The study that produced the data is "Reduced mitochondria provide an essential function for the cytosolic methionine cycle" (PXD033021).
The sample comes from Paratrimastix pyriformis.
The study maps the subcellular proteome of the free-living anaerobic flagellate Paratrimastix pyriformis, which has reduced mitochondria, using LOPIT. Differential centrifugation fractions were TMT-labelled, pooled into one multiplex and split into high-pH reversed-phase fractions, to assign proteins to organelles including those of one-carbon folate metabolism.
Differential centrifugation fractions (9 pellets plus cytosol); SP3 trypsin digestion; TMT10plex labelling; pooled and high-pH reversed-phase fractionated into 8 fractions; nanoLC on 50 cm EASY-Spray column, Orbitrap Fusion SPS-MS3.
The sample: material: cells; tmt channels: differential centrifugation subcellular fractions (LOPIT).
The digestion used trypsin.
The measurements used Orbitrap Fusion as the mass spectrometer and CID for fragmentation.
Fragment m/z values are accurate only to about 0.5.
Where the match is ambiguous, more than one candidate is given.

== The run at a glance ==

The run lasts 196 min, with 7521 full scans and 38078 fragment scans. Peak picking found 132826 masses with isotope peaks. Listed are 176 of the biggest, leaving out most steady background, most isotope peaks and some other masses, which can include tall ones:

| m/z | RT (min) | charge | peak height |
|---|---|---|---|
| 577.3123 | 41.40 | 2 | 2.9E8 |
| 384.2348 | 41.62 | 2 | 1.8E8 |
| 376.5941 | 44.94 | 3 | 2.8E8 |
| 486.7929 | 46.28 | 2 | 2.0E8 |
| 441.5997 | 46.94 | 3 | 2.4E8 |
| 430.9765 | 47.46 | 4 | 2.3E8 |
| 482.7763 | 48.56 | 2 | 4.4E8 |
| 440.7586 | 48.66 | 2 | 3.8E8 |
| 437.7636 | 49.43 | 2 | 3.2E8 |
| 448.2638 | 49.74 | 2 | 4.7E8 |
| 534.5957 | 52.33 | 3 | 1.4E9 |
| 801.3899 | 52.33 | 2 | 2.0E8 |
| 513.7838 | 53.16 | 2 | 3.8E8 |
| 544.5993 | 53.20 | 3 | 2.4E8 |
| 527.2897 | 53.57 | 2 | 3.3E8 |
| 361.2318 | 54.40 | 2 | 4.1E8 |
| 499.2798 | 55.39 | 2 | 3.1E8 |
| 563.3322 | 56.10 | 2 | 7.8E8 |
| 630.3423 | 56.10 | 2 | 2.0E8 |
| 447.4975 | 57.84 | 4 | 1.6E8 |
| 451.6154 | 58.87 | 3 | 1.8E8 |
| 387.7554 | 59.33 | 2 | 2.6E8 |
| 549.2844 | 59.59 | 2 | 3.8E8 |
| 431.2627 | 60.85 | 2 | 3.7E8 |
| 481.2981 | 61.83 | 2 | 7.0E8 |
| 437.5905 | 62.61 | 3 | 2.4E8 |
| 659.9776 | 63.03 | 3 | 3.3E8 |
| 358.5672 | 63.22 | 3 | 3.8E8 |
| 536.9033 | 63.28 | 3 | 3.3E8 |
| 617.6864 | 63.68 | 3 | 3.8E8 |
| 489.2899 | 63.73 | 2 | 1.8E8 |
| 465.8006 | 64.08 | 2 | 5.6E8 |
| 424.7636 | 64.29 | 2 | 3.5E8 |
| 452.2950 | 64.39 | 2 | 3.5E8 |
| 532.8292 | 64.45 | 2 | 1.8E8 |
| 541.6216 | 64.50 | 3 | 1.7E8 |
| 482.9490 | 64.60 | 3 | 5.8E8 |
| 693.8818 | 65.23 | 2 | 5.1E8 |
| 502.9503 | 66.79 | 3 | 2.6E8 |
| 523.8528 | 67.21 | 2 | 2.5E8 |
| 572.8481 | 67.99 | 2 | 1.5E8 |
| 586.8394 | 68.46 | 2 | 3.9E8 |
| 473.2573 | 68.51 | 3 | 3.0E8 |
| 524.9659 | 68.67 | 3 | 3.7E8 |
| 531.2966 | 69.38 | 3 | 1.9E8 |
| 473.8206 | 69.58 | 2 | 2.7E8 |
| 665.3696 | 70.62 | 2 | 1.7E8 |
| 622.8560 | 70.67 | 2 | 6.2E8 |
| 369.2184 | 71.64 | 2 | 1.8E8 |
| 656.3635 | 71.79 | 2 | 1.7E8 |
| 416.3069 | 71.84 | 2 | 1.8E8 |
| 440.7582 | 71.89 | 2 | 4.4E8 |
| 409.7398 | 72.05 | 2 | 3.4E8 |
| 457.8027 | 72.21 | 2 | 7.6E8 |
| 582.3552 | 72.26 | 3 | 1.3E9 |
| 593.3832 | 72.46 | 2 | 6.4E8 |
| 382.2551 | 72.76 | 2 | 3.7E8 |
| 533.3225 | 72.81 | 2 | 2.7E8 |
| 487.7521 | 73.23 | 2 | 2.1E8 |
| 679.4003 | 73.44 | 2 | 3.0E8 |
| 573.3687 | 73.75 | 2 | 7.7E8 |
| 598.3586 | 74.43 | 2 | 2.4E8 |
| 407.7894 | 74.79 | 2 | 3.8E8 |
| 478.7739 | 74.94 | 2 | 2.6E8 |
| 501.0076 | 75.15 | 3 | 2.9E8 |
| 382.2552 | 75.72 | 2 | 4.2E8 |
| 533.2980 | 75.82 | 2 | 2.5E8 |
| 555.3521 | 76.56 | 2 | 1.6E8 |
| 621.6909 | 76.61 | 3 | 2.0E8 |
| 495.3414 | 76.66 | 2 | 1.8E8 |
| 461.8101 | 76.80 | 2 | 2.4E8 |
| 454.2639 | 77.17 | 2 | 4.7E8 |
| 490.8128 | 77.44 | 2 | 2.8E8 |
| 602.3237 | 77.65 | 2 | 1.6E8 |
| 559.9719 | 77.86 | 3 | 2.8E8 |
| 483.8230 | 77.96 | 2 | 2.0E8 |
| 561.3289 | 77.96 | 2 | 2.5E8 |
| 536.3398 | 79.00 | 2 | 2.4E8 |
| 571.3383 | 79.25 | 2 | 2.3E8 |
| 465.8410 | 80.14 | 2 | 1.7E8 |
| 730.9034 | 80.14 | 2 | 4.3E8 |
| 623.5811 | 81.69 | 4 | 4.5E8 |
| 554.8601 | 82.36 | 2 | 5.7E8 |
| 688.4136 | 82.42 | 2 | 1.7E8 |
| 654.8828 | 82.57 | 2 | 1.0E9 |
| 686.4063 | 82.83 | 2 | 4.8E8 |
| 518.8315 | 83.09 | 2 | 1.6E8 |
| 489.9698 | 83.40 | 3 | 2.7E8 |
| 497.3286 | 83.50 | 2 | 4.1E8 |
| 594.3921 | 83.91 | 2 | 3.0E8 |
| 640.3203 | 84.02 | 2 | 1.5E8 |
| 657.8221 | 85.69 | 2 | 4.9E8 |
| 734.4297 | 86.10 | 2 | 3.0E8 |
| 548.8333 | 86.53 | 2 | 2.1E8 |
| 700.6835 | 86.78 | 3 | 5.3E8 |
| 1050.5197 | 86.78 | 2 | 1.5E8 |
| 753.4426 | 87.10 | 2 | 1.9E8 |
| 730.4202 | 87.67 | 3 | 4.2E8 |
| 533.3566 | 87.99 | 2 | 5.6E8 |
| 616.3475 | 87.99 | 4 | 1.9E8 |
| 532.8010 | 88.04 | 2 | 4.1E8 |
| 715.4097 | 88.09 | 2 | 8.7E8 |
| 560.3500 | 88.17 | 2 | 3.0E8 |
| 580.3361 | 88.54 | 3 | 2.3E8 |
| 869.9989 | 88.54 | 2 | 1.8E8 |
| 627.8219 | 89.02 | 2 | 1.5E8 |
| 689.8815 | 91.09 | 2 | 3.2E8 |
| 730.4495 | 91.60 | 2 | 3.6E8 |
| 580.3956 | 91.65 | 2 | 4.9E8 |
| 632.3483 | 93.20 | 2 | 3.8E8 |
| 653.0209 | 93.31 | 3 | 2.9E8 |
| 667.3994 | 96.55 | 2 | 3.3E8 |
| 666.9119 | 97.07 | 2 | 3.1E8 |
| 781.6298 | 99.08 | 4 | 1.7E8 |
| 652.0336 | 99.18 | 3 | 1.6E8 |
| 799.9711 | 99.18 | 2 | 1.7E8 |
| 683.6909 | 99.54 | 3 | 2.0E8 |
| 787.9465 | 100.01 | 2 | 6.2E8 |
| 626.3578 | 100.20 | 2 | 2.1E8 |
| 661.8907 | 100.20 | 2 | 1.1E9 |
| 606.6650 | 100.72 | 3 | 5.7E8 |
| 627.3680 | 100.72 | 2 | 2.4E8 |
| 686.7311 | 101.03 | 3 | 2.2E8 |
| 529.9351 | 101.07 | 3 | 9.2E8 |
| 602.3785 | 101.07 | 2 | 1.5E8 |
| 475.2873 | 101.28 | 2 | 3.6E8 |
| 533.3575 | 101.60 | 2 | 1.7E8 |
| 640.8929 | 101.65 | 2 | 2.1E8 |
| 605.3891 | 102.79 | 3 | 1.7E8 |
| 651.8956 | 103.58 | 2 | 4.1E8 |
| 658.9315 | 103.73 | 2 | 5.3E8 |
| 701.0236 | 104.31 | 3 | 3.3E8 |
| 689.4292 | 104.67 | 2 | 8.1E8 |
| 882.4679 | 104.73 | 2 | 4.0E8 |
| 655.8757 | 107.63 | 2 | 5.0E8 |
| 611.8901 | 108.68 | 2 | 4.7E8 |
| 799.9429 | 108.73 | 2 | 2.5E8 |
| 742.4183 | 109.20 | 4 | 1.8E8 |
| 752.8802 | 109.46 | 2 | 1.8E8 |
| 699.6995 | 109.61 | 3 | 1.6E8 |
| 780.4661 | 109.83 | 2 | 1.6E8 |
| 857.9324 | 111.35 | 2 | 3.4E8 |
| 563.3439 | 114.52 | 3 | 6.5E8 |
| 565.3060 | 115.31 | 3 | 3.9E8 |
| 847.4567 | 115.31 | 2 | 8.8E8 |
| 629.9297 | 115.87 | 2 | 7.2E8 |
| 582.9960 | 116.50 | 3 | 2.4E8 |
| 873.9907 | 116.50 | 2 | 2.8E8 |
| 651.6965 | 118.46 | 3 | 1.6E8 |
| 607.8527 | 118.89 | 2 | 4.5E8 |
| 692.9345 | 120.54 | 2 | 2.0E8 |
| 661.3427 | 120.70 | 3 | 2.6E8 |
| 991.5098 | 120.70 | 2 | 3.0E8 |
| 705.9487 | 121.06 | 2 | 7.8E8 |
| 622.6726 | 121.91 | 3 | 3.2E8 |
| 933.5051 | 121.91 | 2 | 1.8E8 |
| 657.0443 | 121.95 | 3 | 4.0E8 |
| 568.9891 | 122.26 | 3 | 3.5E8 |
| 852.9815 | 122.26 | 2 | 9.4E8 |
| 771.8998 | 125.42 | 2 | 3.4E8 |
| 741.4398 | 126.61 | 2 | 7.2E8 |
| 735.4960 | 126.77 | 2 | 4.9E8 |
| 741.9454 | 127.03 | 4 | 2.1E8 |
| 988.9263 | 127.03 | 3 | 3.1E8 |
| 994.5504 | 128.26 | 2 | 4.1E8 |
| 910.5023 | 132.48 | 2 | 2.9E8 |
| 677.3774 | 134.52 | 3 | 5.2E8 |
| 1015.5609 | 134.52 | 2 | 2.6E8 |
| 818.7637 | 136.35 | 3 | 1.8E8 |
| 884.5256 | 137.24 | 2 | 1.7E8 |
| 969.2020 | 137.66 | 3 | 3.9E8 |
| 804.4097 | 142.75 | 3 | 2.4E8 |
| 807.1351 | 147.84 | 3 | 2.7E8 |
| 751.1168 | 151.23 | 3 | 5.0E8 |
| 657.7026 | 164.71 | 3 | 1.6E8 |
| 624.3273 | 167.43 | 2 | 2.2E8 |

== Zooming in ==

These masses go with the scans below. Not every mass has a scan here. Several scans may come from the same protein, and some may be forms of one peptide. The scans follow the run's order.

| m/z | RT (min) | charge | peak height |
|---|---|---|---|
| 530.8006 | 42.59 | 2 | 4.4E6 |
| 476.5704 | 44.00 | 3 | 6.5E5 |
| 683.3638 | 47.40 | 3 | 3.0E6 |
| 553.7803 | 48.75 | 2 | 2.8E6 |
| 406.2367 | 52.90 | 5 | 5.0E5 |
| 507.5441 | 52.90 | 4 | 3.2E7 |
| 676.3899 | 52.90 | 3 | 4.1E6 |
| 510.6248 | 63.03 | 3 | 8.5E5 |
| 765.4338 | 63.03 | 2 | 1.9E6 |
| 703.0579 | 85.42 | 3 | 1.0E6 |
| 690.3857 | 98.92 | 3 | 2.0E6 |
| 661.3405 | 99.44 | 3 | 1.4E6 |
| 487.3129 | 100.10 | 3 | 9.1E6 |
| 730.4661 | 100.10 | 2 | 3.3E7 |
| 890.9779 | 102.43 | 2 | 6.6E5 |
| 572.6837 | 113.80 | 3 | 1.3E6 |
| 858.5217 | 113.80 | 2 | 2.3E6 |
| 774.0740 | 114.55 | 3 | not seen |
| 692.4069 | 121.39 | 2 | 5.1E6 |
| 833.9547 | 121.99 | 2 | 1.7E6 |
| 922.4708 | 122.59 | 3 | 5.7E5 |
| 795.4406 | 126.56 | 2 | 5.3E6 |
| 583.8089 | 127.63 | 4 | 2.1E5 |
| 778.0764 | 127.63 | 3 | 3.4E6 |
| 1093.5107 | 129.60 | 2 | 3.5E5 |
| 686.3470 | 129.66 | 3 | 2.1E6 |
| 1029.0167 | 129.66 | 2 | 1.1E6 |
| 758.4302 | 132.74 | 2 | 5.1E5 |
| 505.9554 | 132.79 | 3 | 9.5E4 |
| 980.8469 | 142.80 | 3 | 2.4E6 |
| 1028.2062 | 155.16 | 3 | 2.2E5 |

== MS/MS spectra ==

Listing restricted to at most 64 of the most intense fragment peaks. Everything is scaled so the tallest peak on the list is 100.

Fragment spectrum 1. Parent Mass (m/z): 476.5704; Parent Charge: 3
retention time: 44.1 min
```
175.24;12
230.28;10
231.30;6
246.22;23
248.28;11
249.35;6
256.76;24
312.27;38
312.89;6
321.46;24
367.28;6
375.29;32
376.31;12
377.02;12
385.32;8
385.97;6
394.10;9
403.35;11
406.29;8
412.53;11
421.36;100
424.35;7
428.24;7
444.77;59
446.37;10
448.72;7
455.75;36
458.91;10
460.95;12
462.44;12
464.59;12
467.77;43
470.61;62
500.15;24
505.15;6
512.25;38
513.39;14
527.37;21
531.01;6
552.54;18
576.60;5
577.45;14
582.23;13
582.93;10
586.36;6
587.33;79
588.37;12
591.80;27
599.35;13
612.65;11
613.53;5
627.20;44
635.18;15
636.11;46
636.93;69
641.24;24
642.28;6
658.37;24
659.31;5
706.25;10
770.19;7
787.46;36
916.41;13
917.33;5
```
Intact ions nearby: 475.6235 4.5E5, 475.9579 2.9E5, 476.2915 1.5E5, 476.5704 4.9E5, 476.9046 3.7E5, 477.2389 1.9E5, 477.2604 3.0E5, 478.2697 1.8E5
Fragment matches: 175.24: y1+; 246.22: y2+; 375.29: y3+; 512.25: y4+; 256.76: y4++; 641.24: y5+; 321.46: y5++; 421.36: y7++; 587.33: b3+; 658.37: b4+; 787.46: b5+; 394.10: b5++; 916.41: b6+; 458.91: b6++; 527.37: b7++; 591.80: b8++; 627.20: b9++; 385.32: b5-H2O++; 582.93: b8-H2O++; 470.61: p-H2O+++; 513.39: y4+ M+1; 588.37: b3+ M+1; 642.28: y5+ M+1; 659.31: b4+ M+1; 917.33: b6+ M+1
Peptide: [+229.1629]-LEDAEEHEAR, firm

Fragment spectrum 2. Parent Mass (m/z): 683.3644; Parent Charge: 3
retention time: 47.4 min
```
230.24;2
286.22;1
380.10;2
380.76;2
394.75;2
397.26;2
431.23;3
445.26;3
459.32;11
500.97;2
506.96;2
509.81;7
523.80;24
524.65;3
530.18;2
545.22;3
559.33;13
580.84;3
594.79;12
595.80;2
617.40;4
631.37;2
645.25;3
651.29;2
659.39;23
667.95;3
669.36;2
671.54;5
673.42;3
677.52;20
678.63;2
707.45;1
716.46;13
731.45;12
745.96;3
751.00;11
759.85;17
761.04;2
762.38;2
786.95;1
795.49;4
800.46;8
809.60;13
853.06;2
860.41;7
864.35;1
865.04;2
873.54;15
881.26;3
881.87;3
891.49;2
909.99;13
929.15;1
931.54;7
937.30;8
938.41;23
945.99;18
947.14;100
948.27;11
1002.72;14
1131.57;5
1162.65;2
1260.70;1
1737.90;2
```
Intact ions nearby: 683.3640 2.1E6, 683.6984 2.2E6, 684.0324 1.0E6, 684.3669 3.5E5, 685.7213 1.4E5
Fragment matches: 617.40: y5+; 731.45: y6+; 860.41: y7+; 931.54: y8+; 1002.72: y9+; 1131.57: y10+; 1260.70: y11+; 459.32: b5++; 523.80: b6++; 559.33: b7++; 594.79: b8++; 659.39: b9++; 716.46: b10++; 759.85: b11++; 873.54: b13++; 751.00: b11-H2O++; 809.60: y12++ or b12++; 677.52: p-H2O+++
Peptide: [+229.1629]-GGSK[+229.1629]EEAAENSVQQR, firm

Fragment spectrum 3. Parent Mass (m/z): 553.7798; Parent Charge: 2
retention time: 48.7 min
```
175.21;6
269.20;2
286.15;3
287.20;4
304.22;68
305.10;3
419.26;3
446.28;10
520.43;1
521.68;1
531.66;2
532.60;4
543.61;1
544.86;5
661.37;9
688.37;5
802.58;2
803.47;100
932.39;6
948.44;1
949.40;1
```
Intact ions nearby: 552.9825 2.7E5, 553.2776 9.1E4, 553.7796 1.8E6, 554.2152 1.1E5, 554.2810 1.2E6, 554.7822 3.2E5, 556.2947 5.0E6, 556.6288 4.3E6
Fragment matches: 175.21: y1+; 304.22: y2+; 419.26: y3+; 661.37: y5+; 446.28: b2+; 688.37: b4+; 803.47: b5+; 932.39: b6+; 286.15: y2-H2O+; 287.20: y2-NH3+; 544.86: p-H2O++
Peptide: [+229.1629]-TDLEDER, firm

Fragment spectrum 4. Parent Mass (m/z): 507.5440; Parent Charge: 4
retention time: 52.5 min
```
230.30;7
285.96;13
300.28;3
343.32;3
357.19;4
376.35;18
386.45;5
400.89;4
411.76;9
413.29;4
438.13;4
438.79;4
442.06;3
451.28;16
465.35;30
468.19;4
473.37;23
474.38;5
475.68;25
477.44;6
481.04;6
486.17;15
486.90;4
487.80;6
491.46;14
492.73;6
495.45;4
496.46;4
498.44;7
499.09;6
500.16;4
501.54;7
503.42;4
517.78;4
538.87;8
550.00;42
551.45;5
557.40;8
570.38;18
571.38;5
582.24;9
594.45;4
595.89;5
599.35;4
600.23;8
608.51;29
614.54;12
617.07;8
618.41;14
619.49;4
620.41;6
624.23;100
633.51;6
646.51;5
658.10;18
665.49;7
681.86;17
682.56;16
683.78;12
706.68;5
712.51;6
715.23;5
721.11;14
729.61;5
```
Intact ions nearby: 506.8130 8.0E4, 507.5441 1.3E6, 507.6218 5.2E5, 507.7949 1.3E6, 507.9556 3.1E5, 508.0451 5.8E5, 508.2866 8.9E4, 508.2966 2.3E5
Fragment matches: 376.35: y1+; 473.37: y2+; 570.38: y3+; 285.96: y3++; 550.00: y7++; 614.54: y8++; 658.10: y9++; 386.45: b1+; 599.35: b3+; 465.35: b6++; 411.76: b8+++; 474.38: y2+ M+1
Peptide: [+229.1629]-RVNNSEFRPQPPK[+229.1629], firm

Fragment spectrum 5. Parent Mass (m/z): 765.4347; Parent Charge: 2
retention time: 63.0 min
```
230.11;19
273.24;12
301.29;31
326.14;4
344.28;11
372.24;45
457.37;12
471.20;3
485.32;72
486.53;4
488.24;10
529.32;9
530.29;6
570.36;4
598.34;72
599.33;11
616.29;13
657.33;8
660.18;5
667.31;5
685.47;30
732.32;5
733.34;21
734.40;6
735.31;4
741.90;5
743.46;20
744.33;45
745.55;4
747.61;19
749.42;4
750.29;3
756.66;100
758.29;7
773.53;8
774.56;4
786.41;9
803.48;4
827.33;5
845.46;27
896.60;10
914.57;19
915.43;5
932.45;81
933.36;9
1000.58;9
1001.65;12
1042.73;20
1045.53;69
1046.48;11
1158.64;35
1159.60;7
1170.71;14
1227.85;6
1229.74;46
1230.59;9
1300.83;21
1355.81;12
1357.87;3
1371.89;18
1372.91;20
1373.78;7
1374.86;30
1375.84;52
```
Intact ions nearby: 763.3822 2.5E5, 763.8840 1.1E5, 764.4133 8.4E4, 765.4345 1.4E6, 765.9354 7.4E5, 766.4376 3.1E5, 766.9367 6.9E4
Fragment matches: 488.24: y4+; 616.29: y5+; 744.33: y6+; 845.46: y7+; 932.45: y8+; 1045.53: y9+; 1158.64: y10+; 1229.74: y11+; 301.29: b1+; 372.24: b2+; 485.32: b3+; 685.47: b5+; 786.41: b6+; 914.57: b7+; 1042.73: b8+; 1170.71: b9+; 1227.85: b10+; 1355.81: b11+; 471.20: y4-NH3+; 827.33: y7-H2O+; 667.31: b5-H2O+; 896.60: b7-H2O+; 273.24: a1+; 344.28: a2+; 457.37: a3+; 570.36: a4+; 657.33: a5+; 598.34: b4+ or y5-H2O+; 756.66: p-H2O++; 933.36: y8+ M+1; 1046.48: y9+ M+1; 1159.60: y10+ M+1; 1230.59: y11+ M+1
Peptide: [+229.1629]-AALLSTQQQGQR, firm

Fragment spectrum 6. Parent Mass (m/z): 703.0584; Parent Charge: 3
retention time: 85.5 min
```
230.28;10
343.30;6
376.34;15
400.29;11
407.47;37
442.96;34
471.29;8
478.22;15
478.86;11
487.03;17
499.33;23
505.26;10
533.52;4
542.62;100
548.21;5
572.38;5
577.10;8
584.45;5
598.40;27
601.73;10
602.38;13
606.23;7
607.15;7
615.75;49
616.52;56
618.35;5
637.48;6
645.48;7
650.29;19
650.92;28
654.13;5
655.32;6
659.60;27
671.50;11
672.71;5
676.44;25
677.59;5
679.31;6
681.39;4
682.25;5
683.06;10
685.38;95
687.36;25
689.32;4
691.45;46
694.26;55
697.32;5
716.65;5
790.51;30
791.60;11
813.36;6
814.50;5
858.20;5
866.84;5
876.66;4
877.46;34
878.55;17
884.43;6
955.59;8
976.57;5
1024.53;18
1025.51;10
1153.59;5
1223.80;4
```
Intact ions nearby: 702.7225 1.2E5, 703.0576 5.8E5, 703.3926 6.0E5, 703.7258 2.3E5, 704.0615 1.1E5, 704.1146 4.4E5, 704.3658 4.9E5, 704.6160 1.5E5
Fragment matches: 376.34: y1+; 505.26: y2+; 790.51: y5+; 877.46: y6+; 1024.53: y7+; 577.10: y8++; 1223.80: y9+; 716.65: y11++; 676.44: b4+; 813.36: b5+; 407.47: b5++; 884.43: b6+; 442.96: b6++; 955.59: b7+; 542.62: b8++; 615.75: b9++; 659.60: b10++; 685.38: y4-H2O+; 650.29: b10-H2O++; 478.22: b7++ or y11+++; 677.59: b4+ M+1; 791.60: y5+ M+1; 878.55: y6+ M+1; 1025.51: y7+ M+1
Peptide: [+229.1629]-AIYVHAAQFSSPTEK[+229.1629], firm

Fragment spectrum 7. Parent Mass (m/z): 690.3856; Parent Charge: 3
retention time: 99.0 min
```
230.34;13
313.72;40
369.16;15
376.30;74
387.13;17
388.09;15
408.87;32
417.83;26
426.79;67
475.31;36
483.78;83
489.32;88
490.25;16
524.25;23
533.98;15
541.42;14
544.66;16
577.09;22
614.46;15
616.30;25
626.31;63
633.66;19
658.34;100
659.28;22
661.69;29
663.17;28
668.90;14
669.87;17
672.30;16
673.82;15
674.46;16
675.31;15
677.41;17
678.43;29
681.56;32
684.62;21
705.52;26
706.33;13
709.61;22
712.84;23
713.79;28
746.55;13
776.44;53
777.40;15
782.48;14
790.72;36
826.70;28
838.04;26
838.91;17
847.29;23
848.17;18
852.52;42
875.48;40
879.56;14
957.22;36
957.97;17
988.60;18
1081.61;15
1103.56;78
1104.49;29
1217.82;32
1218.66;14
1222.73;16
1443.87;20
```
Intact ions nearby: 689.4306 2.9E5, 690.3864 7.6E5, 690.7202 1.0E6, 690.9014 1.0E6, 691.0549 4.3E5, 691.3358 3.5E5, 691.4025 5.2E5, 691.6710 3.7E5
Fragment matches: 376.30: y1+; 489.32: y2+; 626.31: y3+; 313.72: y3++; 852.52: y5+; 426.79: y5++; 483.78: y6++; 1081.61: y7+; 705.52: b4+; 776.44: b5+; 875.48: b6+; 988.60: b7+; 1103.56: b8+; 658.34: b10++; 1443.87: b11+; 790.72: b12++; 847.29: b13++; 677.41: a4+; 541.42: y7++ or y12+++; 684.62: p-H2O+++; 490.25: y2+ M+1; 706.33: b4+ M+1; 777.40: b5+ M+1; 1104.49: b8+ M+1
Peptide: [+229.1629]-AFEQAVLDNPEHLK[+229.1629], firm

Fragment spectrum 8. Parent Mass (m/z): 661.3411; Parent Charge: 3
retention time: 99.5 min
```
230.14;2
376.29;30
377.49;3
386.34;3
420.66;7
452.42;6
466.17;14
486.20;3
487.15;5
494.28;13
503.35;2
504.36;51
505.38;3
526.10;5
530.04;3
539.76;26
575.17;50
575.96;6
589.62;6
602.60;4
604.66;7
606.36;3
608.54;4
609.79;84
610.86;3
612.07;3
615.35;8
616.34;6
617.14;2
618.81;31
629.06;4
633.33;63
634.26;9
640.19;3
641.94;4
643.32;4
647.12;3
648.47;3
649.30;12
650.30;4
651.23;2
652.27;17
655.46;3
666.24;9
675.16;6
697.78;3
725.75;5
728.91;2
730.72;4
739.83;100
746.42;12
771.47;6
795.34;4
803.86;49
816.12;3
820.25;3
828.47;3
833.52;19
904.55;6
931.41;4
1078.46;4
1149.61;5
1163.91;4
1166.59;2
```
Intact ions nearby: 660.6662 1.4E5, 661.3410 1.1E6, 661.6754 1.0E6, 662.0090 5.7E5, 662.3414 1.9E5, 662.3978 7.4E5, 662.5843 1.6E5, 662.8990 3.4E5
Fragment matches: 376.29: y1+; 504.36: y2+; 633.33: y3+; 746.42: y4+; 833.52: y5+; 904.55: y6+; 606.36: y8++; 771.47: b4+; 931.41: b5+; 466.17: b5++; 1078.46: b6+; 539.76: b6++; 1149.61: b7+; 575.17: b7++; 618.81: b8++; 739.83: b10++; 803.86: b11++; 615.35: y3-H2O+; 609.79: b8-H2O++; 666.24: b9-H2O++; 505.38: y2+ M+1; 634.26: y3+ M+1
Peptide: [+229.1629]-HMC[+57.0215]LC[+57.0215]FASLEQK[+229.1629], firm

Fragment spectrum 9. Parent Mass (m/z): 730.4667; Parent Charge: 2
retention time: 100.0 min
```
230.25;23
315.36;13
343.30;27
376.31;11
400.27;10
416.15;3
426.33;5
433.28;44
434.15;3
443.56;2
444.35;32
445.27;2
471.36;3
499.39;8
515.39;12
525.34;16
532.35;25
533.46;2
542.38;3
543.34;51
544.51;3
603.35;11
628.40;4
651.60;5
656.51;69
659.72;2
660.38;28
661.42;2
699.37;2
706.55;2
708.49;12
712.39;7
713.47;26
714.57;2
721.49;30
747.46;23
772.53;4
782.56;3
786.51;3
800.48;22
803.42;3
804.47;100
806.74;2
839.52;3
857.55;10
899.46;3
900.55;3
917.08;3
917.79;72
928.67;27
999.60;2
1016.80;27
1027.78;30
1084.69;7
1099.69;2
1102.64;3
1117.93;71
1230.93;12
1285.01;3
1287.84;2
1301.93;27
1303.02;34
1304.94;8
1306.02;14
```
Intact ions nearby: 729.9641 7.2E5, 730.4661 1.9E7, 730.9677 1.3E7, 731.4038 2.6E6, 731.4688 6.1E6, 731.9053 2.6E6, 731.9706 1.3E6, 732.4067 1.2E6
Fragment matches: 376.31: y1+; 433.28: y2+; 532.35: y3+; 603.35: y4+; 660.38: y5+; 747.46: y6+; 804.47: y7+; 917.79: y8+; 1016.80: y9+; 1117.93: y10+; 343.30: b1+; 444.35: b2+; 543.34: b3+; 656.51: b4+; 713.47: b5+; 800.48: b6+; 857.55: b7+; 928.67: b8+; 1027.78: b9+; 1084.69: b10+; 786.51: y7-H2O+; 1099.69: y10-H2O+; 426.33: b2-H2O+; 525.34: b3-H2O+; 782.56: b6-H2O+; 839.52: b7-H2O+; 315.36: a1+; 628.40: a4+; 772.53: a6+; 515.39: a3+ or y3-NH3+; 721.49: p-H2O++; 434.15: y2+ M+1; 445.27: b2+ M+1; 533.46: y3+ M+1; 544.51: b3+ M+1; 661.42: y5+ M+1; 714.57: b5+ M+1
Peptide: [+229.1629]-ITVLGSGAVGK[+229.1629], firm

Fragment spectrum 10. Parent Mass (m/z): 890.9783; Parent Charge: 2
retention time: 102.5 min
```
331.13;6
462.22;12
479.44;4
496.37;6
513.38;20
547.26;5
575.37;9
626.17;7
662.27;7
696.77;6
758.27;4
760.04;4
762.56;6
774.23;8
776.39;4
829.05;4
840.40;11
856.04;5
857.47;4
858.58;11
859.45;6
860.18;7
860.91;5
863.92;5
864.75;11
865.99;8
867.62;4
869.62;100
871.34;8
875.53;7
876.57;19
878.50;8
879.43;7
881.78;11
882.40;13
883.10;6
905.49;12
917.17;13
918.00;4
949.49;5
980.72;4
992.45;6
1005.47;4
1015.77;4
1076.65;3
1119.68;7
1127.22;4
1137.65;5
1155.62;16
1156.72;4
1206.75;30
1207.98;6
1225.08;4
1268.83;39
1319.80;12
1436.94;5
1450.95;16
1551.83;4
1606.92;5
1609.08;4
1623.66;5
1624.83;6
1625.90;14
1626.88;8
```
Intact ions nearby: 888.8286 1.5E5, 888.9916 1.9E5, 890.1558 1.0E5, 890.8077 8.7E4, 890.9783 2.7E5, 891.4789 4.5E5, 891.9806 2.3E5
Fragment matches: 513.38: y5+; 876.57: y8+; 1005.47: y9+; 1119.68: y10+; 1206.75: y11+; 1319.80: y12+; 1450.95: y13+; 331.13: b1+; 462.22: b2+; 575.37: b3+; 662.27: b4+; 776.39: b5+; 905.49: b6+; 992.45: b7+; 1155.62: b8+; 1268.83: b9+; 1436.94: b11+; 1606.92: b13+; 496.37: y5-NH3+; 858.58: y8-H2O+; 1137.65: b8-H2O+; 547.26: a3+; 881.78: p-H2O++; 1156.72: b8+ M+1
Peptide: [+229.1629]-TMISNESYIPAAVR, firm

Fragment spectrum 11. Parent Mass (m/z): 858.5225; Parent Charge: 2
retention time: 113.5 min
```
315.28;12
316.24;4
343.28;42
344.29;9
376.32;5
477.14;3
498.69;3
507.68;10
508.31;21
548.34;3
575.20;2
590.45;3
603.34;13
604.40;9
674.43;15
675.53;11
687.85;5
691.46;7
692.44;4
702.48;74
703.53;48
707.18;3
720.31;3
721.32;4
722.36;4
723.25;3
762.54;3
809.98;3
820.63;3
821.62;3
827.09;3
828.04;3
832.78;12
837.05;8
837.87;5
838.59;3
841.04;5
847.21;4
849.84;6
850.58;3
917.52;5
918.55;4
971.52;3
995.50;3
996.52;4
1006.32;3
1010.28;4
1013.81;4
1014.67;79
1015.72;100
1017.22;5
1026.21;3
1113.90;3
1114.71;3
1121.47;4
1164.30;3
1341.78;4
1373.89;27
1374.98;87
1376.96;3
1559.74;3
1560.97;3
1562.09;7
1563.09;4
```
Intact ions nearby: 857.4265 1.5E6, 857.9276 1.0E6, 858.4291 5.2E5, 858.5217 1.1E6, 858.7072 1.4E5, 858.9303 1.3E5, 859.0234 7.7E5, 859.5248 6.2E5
Fragment matches: 376.32: y1+; 590.45: y3+; 691.46: y4+; 820.63: y5+; 917.52: y6+; 1014.67: y7+; 507.68: y7++; 1373.89: y10+; 343.28: b1+; 603.34: b3+; 702.48: b4+; 315.28: a1+; 674.43: y4-NH3+ or a4+
Peptide: [+229.1629]-LPYVPPETTIK[+229.1629], firm

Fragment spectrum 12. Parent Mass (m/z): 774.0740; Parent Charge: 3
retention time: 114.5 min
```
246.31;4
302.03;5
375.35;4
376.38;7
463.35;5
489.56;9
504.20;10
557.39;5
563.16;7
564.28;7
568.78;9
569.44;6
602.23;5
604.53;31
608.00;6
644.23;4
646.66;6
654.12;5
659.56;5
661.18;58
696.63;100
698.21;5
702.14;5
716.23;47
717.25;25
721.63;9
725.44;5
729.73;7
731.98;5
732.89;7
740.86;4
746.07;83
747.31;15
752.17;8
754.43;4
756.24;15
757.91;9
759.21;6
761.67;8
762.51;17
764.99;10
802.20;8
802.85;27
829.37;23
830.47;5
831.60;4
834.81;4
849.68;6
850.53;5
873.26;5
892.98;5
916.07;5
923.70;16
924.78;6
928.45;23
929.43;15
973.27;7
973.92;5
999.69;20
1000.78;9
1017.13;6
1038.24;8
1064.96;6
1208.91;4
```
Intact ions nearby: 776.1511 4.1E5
Fragment matches: 375.35: y3+; 716.23: y6+; 829.37: y7+; 928.45: y8+; 999.69: y9+; 721.63: y13++; 504.20: b6++; 568.78: b7++; 604.53: b8++; 661.18: b9++; 696.63: b10++; 746.07: b11++; 973.27: b15++; 802.85: y14++ or b12++; 717.25: y6+ M+1; 830.47: y7+ M+1; 929.43: y8+ M+1; 1000.78: y9+ M+1
Peptide: [+229.1629]-TRDIYEEAIAVLPEDEAR via the M+1 peak, firm

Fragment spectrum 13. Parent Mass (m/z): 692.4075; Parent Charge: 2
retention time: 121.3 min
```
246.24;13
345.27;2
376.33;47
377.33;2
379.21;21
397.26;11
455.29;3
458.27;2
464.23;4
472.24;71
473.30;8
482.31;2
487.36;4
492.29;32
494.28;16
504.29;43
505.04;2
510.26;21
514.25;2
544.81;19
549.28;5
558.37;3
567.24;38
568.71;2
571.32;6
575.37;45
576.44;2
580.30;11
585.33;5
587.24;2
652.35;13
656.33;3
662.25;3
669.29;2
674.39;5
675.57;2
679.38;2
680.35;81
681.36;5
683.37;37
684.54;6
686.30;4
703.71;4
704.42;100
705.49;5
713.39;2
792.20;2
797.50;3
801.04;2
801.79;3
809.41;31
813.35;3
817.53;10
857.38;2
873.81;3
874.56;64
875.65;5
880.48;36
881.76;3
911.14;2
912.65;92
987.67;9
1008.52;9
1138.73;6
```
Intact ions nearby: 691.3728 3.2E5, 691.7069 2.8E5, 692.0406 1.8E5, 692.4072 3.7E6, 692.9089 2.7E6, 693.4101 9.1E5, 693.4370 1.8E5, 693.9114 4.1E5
Fragment matches: 246.24: y2+; 472.24: y4+; 345.27: b1+; 458.27: b2+; 571.32: b3+; 797.50: b5+; 912.65: b6+; 1138.73: b8+; 683.37: p-H2O++; 473.30: y4+ M+1
Peptide: [+229.1629]-DLILLDPEAR, firm

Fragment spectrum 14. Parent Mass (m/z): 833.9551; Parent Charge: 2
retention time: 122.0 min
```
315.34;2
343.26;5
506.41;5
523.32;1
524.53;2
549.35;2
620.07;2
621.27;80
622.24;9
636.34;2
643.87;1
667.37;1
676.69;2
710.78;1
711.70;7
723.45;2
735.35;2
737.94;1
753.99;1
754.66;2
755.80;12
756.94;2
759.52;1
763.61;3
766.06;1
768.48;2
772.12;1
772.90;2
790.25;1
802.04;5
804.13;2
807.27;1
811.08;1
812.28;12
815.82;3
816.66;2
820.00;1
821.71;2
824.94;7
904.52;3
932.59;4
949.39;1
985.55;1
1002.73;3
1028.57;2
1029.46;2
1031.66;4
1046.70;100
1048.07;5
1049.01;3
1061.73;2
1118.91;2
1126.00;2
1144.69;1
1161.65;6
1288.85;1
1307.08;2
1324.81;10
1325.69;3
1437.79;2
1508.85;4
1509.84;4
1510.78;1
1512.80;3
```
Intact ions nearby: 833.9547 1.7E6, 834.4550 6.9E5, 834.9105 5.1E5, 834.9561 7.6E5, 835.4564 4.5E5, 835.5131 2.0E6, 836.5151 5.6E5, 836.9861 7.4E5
Fragment matches: 549.35: y4+; 636.34: y5+; 1046.70: y9+; 1161.65: y10+; 1324.81: y11+; 506.41: b2+; 621.27: b3+; 1031.66: b7+; 315.34: a1+; 904.52: a6+; 824.94: p-H2O++; 622.24: b3+ M+1; 1325.69: y11+ M+1
Peptide: [+229.1629]-LYDPTLVSSTWR, firm

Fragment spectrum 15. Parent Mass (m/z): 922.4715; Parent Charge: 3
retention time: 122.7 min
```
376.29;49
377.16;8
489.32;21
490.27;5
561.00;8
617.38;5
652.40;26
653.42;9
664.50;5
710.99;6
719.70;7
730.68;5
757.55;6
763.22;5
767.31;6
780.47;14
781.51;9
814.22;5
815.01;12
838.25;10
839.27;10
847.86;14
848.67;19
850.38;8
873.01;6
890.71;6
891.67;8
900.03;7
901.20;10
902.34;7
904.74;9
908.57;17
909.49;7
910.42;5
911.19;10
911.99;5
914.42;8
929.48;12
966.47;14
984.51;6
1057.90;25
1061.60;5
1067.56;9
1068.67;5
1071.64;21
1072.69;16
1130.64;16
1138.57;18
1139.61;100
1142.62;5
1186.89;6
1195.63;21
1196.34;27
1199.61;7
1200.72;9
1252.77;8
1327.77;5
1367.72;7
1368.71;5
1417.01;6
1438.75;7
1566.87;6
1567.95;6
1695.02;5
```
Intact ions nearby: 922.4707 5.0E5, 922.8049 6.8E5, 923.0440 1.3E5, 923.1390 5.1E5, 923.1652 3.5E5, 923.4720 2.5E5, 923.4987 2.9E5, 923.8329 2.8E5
Fragment matches: 376.29: y1+; 489.32: y2+; 652.40: y3+; 780.47: y4+; 908.57: y5+; 1071.64: y6+; 1199.61: y7+; 1327.77: y8+; 664.50: y8++; 757.55: y10++; 850.38: y13++; 767.31: b4+; 966.47: b6+; 1067.56: b7+; 1138.57: b8+; 1367.72: b11+; 1438.75: b12+; 1566.87: b13+; 847.86: b14++; 929.48: b15++; 1057.90: b17++; 710.99: b12-H2O++; 984.51: b16-H2O++; 1195.63: b9+ or b19++; 490.27: y2+ M+1; 781.51: y4+ M+1; 909.49: y5+ M+1; 1068.67: b7+ M+1; 1072.69: y6+ M+1; 1368.71: b11+ M+1; 1567.95: b13+ M+1
Peptide: [+229.1629]-FFENAQTAGGDAQQYQQYLK[+229.1629], firm

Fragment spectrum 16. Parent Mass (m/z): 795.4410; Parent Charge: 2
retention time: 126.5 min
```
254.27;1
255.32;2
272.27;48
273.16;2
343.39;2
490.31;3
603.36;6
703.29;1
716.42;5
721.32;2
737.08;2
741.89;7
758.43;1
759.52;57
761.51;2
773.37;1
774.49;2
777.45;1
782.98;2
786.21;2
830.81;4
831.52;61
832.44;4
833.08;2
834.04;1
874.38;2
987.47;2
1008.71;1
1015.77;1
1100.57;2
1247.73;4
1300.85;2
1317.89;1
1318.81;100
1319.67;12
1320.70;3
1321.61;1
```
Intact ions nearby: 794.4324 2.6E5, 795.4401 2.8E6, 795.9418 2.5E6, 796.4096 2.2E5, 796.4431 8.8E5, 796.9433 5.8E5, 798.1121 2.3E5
Fragment matches: 272.27: y2+; 759.52: y7+; 987.47: y9+; 1247.73: y11+; 490.31: b2+; 603.36: b3+; 716.42: b4+; 831.52: b5+; 1318.81: b10+; 832.44: b5+ M+1; 1319.67: b10+ M+1
Peptide: [+229.1629]-LFIIDPSSTDPR, firm

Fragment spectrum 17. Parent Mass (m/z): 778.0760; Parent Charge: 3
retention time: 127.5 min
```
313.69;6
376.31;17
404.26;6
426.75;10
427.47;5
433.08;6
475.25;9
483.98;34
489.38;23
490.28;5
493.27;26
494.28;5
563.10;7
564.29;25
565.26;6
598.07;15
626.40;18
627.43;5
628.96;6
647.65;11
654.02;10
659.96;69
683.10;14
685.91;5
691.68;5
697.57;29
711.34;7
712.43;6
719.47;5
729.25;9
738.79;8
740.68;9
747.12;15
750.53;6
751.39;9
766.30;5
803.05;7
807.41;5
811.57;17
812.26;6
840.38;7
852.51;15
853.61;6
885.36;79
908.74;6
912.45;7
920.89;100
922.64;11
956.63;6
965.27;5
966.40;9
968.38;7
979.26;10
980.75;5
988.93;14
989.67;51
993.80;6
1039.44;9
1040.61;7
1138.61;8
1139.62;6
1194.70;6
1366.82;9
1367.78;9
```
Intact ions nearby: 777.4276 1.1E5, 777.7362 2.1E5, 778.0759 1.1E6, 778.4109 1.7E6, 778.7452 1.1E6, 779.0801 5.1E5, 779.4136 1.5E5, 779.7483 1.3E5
Relative to scan 7, the neutral mass is about 263.07 Da heavier. Shared peaks include that scan's y1+, y2+, y3+, y3++, y5+, y5++ and y6++. Moved by the same mass, divided by the ion's charge: scan 7's b4+ to 968.38 (b8+ here), b5+ to 1039.44 (b9+ here), b6+ to 1138.61 (b10+ here), b8+ to 1366.82 (b12+ here), b12++ to 922.64 (b16++ here).
Fragment matches: 376.31: y1+; 489.38: y2+; 626.40: y3+; 313.69: y3++; 852.51: y5+; 426.75: y5++; 483.98: y6++; 1194.70: y8+; 598.07: y8++; 647.65: y9++; 683.10: y10++; 747.12: y11++; 811.57: y12++; 885.36: y13++; 920.89: y14++; 988.93: y15++; 659.96: y15+++; 697.57: y16+++; 493.27: b4+; 564.29: b5+; 711.34: b6+; 840.38: b7+; 968.38: b8+; 1039.44: b9+; 1138.61: b10+; 1366.82: b12+; 922.64: b16++; 979.26: b17++; 475.25: b4-H2O+; 740.68: y17+++ or b13++; 490.28: y2+ M+1; 494.28: b4+ M+1; 565.26: b5+ M+1; 627.43: y3+ M+1; 853.61: y5+ M+1; 1139.62: b10+ M+1; 1367.78: b12+ M+1
Peptide: [+42.0106]-AEIHAFEQAVLDNPEHLK[+229.1629], firm

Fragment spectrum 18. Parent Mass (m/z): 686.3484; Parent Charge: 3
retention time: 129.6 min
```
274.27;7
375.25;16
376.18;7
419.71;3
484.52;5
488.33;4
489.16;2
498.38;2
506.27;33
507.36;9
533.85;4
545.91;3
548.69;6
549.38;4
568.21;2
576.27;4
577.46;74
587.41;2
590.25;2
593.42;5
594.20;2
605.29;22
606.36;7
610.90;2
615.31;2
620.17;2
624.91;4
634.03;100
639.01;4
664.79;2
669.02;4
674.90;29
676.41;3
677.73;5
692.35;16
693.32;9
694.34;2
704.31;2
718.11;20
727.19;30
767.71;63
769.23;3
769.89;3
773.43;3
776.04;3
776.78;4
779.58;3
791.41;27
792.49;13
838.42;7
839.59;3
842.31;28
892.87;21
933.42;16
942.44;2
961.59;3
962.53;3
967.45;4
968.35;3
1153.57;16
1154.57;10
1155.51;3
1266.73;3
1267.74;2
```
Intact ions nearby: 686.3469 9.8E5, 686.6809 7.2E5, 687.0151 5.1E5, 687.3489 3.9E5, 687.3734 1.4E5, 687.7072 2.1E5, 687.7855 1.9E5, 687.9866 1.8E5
Fragment matches: 274.27: y2+; 375.25: y3+; 506.27: y4+; 605.29: y5+; 692.35: y6+; 791.41: y7+; 961.59: y9+; 545.91: y10++; 576.27: b3+; 838.42: b5+; 967.45: b6+; 1153.57: b8+; 577.46: b8++; 634.03: b9++; 727.19: b11++; 842.31: b13++; 892.87: b14++; 488.33: y4-H2O+; 587.41: y5-H2O+; 773.43: y7-H2O+; 624.91: b9-H2O++; 718.11: b11-H2O++; 767.71: b12-H2O++; 933.42: b15-H2O++ or b15-NH3++; 507.36: y4+ M+1; 606.36: y5+ M+1; 792.49: y7+ M+1; 839.59: b5+ M+1; 1154.57: b8+ M+1
Peptide: [+229.1629]-AC[+57.0215]DVYEEGLVSVMTVR, firm

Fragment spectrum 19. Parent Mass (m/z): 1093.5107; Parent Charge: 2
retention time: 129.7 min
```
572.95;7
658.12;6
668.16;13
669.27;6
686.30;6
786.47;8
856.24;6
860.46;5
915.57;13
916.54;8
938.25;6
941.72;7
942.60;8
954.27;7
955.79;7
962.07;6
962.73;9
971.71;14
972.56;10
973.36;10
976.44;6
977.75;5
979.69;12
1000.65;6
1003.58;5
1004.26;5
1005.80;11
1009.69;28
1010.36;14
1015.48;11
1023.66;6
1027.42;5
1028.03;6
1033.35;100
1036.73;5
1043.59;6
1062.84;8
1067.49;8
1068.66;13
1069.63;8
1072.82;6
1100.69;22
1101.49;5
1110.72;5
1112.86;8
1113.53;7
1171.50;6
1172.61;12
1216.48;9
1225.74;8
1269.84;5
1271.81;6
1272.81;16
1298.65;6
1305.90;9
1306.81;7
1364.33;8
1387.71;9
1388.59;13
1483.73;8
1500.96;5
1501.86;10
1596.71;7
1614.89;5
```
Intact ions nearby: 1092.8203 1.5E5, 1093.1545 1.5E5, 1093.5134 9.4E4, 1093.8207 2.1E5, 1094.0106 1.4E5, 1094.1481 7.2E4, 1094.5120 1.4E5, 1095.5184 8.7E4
Fragment matches: 786.47: y6+; 915.57: y7+; 1043.59: y8+; 1100.69: y9+; 1171.50: y10+; 1272.81: y11+; 1387.71: y12+; 1500.96: y13+; 1015.48: b9+; 1271.81: b12+; 1483.73: y13-NH3+; 1068.66: b10-H2O+; 1501.86: a14+; 916.54: y7+ M+1; 1069.63: b10-H2O+ M+1
Peptide: AC[+57.0215]VLEILDTAGQEEYSTMR, firm

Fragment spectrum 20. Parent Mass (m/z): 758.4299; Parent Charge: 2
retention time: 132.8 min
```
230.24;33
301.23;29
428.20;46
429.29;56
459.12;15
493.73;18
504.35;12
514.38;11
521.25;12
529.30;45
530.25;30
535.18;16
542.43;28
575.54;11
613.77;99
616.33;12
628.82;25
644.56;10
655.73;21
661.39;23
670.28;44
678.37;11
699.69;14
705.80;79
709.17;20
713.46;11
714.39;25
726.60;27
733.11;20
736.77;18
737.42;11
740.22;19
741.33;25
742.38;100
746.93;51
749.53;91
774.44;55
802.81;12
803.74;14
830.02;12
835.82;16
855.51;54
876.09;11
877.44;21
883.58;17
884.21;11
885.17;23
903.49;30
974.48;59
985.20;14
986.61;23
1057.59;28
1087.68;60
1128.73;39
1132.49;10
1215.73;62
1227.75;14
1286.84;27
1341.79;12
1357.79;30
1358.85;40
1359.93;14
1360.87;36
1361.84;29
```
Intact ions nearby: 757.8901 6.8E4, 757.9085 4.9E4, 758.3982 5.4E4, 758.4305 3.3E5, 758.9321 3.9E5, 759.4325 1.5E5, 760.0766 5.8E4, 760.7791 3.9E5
Fragment matches: 459.12: y5+; 661.39: y7+; 774.44: y8+; 903.49: y9+; 974.48: y10+; 1087.68: y11+; 1215.73: y12+; 301.23: b1+; 429.29: b2+; 542.43: b3+; 742.38: b5+; 855.51: b6+; 986.61: b7+; 1057.59: b8+; 1128.73: b9+; 1227.75: b10+; 1341.79: b12+; 514.38: a3+; 714.39: a5+; 749.53: p-H2O++
Peptide: [+229.1629]-AQLAELMAAVGGR, firm

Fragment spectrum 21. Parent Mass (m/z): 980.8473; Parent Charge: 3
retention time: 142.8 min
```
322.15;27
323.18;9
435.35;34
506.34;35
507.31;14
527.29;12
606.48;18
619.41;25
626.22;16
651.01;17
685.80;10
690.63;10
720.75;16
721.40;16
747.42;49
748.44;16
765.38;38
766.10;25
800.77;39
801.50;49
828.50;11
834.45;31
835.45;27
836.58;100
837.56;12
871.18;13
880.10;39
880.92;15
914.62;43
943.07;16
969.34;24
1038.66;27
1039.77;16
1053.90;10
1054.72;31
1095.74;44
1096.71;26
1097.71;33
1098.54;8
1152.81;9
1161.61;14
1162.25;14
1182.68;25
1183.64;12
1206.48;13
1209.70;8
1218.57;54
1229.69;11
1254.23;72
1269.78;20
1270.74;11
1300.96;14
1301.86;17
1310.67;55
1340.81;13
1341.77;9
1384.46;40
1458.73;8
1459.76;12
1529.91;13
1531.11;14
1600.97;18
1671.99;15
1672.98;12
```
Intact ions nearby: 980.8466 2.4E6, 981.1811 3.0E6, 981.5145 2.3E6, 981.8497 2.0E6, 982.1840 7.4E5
Fragment matches: 322.15: y2+; 435.35: y3+; 506.34: y4+; 619.41: y5+; 690.63: y6+; 747.42: y7+; 834.45: y8+; 1038.66: y10+; 1095.74: y11+; 1182.68: y12+; 1269.78: y13+; 1340.81: y14+; 527.29: b3+; 828.50: b6+; 1229.69: b10+; 651.01: b11++; 1458.73: b13+; 1529.91: b14+; 765.38: b14++; 1600.97: b15+; 800.77: b15++; 1671.99: b16+; 836.58: b16++; 880.10: b17++; 1097.71: b22++; 1161.61: b24++; 1218.57: b25++; 1310.67: b27++; 871.18: b17-H2O++; 943.07: b19-H2O++; 1152.81: b24-H2O++; 914.62: b18-H2O++ or a7+; 507.31: y4+ M+1; 748.44: y7+ M+1; 1039.77: y10+ M+1; 1096.71: y11+ M+1; 1183.64: y12+ M+1; 1270.74: y13+ M+1; 1341.77: y14+ M+1; 1531.11: b14+ M+1; 1672.98: b16+ M+1
Peptide: [+229.1629]-TPVVTTNESAASAAAASSGGFSGALALFR, firm

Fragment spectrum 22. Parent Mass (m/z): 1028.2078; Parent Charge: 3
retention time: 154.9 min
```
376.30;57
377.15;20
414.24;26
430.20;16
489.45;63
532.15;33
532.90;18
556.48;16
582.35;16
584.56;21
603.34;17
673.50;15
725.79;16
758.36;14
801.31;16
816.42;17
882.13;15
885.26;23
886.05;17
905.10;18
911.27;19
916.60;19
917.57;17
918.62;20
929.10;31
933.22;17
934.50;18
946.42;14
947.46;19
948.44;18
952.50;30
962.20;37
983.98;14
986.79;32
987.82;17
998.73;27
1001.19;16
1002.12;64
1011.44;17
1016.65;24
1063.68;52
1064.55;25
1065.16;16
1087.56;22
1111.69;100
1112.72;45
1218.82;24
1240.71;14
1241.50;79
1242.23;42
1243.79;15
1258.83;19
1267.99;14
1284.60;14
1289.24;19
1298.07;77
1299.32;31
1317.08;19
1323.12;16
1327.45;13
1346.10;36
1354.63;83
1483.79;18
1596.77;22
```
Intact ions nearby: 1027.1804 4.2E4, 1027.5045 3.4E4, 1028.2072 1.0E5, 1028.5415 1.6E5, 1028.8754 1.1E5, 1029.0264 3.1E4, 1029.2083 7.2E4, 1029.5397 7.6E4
Fragment matches: 376.30: y1+; 489.45: y2+; 673.50: y4+; 916.60: y6+; 1346.10: y10+; 986.79: y15++; 414.24: b2+; 582.35: b4+; 998.73: b8+; 1111.69: b9+; 962.20: b16++; 1241.50: b21++; 1298.07: b22++; 1354.63: b23++; 584.56: y3-H2O+; 377.15: y1+ M+1; 1112.72: b9+ M+1
Peptide: [+229.1629]-ALPASSEIIGM[+15.9949]DFC[+57.0215]QGMLDQAIIK[+229.1629], fair; else [+229.1629]-ALPASSEIIGMDFC[+57.0215]QGM[+15.9949]LDQAIIK[+229.1629], speculative

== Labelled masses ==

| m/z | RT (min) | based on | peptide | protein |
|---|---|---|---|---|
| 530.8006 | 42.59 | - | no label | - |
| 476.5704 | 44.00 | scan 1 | [+229.1629]-LEDAEEHEAR | TNF receptor-associated factor 3 (A0ABQ8UBD9) |
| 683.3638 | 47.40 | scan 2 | [+229.1629]-GGSK[+229.1629]EEAAENSVQQR | Pre-mRNA-splicing factor SYF1 (A0ABQ8ULS6) |
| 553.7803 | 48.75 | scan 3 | [+229.1629]-TDLEDER | Ras-related protein Rap-1 (A0ABQ8UHZ1) |
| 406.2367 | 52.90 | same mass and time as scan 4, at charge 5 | [+229.1629]-RVNNSEFRPQPPK[+229.1629] | Ras-related protein Rap-1 (A0ABQ8UHZ1) |
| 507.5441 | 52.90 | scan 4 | [+229.1629]-RVNNSEFRPQPPK[+229.1629] | Ras-related protein Rap-1 (A0ABQ8UHZ1) |
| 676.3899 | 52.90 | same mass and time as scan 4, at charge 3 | [+229.1629]-RVNNSEFRPQPPK[+229.1629] | Ras-related protein Rap-1 (A0ABQ8UHZ1) |
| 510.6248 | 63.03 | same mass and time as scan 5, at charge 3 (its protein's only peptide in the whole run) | [+229.1629]-AALLSTQQQGQR | DExH-box ATP-dependent RNA helicase DExH11 (A0ABQ8UNQ2) (rests on one peptide) |
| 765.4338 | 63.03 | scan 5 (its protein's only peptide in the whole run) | [+229.1629]-AALLSTQQQGQR | DExH-box ATP-dependent RNA helicase DExH11 (A0ABQ8UNQ2) (rests on one peptide) |
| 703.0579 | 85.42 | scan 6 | [+229.1629]-AIYVHAAQFSSPTEK[+229.1629] | Pre-mRNA-splicing factor SYF1 (A0ABQ8ULS6) |
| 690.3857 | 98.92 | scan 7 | [+229.1629]-AFEQAVLDNPEHLK[+229.1629] | Pre-mRNA-splicing factor SYF1 (A0ABQ8ULS6) |
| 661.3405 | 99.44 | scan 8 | [+229.1629]-HMC[+57.0215]LC[+57.0215]FASLEQK[+229.1629] | Pre-mRNA-splicing factor SYF1 (A0ABQ8ULS6) |
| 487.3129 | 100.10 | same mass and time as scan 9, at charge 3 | [+229.1629]-ITVLGSGAVGK[+229.1629] | Ras-related protein Rap-1 (A0ABQ8UHZ1) |
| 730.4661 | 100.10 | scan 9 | [+229.1629]-ITVLGSGAVGK[+229.1629] | Ras-related protein Rap-1 (A0ABQ8UHZ1) |
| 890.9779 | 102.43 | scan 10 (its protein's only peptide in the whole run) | [+229.1629]-TMISNESYIPAAVR | Choline-binding surface protein A (A0ABQ8UF18) (rests on one peptide) |
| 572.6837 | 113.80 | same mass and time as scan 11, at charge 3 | [+229.1629]-LPYVPPETTIK[+229.1629] | Pre-mRNA-splicing factor SYF1 (A0ABQ8ULS6) |
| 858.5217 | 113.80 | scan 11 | [+229.1629]-LPYVPPETTIK[+229.1629] | Pre-mRNA-splicing factor SYF1 (A0ABQ8ULS6) |
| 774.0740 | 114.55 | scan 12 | [+229.1629]-TRDIYEEAIAVLPEDEAR via the M+1 peak | Pre-mRNA-splicing factor SYF1 (A0ABQ8ULS6) |
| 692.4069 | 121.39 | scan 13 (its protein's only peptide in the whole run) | [+229.1629]-DLILLDPEAR | Metal transporter cnnm-1 (A0ABQ8UGC5) (rests on one peptide) |
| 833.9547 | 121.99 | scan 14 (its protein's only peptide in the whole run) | [+229.1629]-LYDPTLVSSTWR | Thermostable carboxypeptidase 1 (A0ABQ8UWN3) (rests on one peptide) |
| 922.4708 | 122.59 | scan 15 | [+229.1629]-FFENAQTAGGDAQQYQQYLK[+229.1629] | Major facilitator superfamily (A0ABQ8UFV2) |
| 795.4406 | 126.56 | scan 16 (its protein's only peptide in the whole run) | [+229.1629]-LFIIDPSSTDPR | Intraflagellar transport protein 122 homolog (A0ABQ8UJX9) (rests on one peptide) |
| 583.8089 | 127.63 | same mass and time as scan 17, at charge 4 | [+42.0106]-AEIHAFEQAVLDNPEHLK[+229.1629] | Pre-mRNA-splicing factor SYF1 (A0ABQ8ULS6) |
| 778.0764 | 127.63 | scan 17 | [+42.0106]-AEIHAFEQAVLDNPEHLK[+229.1629] | Pre-mRNA-splicing factor SYF1 (A0ABQ8ULS6) |
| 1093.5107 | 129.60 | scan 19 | AC[+57.0215]VLEILDTAGQEEYSTMR | Ras-related protein Rap-1 (A0ABQ8UHZ1) |
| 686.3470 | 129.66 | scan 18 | [+229.1629]-AC[+57.0215]DVYEEGLVSVMTVR | Pre-mRNA-splicing factor SYF1 (A0ABQ8ULS6) |
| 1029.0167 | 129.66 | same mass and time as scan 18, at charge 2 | [+229.1629]-AC[+57.0215]DVYEEGLVSVMTVR | Pre-mRNA-splicing factor SYF1 (A0ABQ8ULS6) |
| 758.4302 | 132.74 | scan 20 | [+229.1629]-AQLAELMAAVGGR | TNF receptor-associated factor 3 (A0ABQ8UBD9) |
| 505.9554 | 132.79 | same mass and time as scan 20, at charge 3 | [+229.1629]-AQLAELMAAVGGR | TNF receptor-associated factor 3 (A0ABQ8UBD9) |
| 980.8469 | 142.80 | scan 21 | [+229.1629]-TPVVTTNESAASAAAASSGGFSGALALFR | Major facilitator superfamily (A0ABQ8UFV2) |
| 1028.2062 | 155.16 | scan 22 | [+229.1629]-ALPASSEIIGM[+15.9949]DFC[+57.0215]QGMLDQAIIK[+229.1629] (site uncertain) | 2-methoxy-6-polyprenyl-1,4-benzoquinol methylase, mitochondrial (A0ABQ8U9K7) |

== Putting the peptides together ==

- Scans 1 and 20: 2 peptides of TNF receptor-associated factor 3 (PAPYR_8091, A0ABQ8UBD9). These scans cover residues 118-127 and 262-274 of its 489 residues.
- Scans 2, 6, 7, 8, 11, 12, 17 and 18: 8 peptides of Pre-mRNA-splicing factor SYF1 (PAPYR_5977, A0ABQ8ULS6). These scans cover residues 2-19, 141-151, 259-274, 438-452, 621-650 and 659-673 of its 905 residues.
- Scans 3, 4, 9 and 19: 4 peptides of Ras-related protein Rap-1 (PAPYR_7758, A0ABQ8UHZ1). These scans cover residues 5-15, 49-67, 120-126 and 165-177 of its 184 residues.
- Scans 15 and 21: 2 peptides of Major facilitator superfamily (PAPYR_8572, A0ABQ8UFV2). These scans cover residues 32-51 and 239-267 of its 471 residues.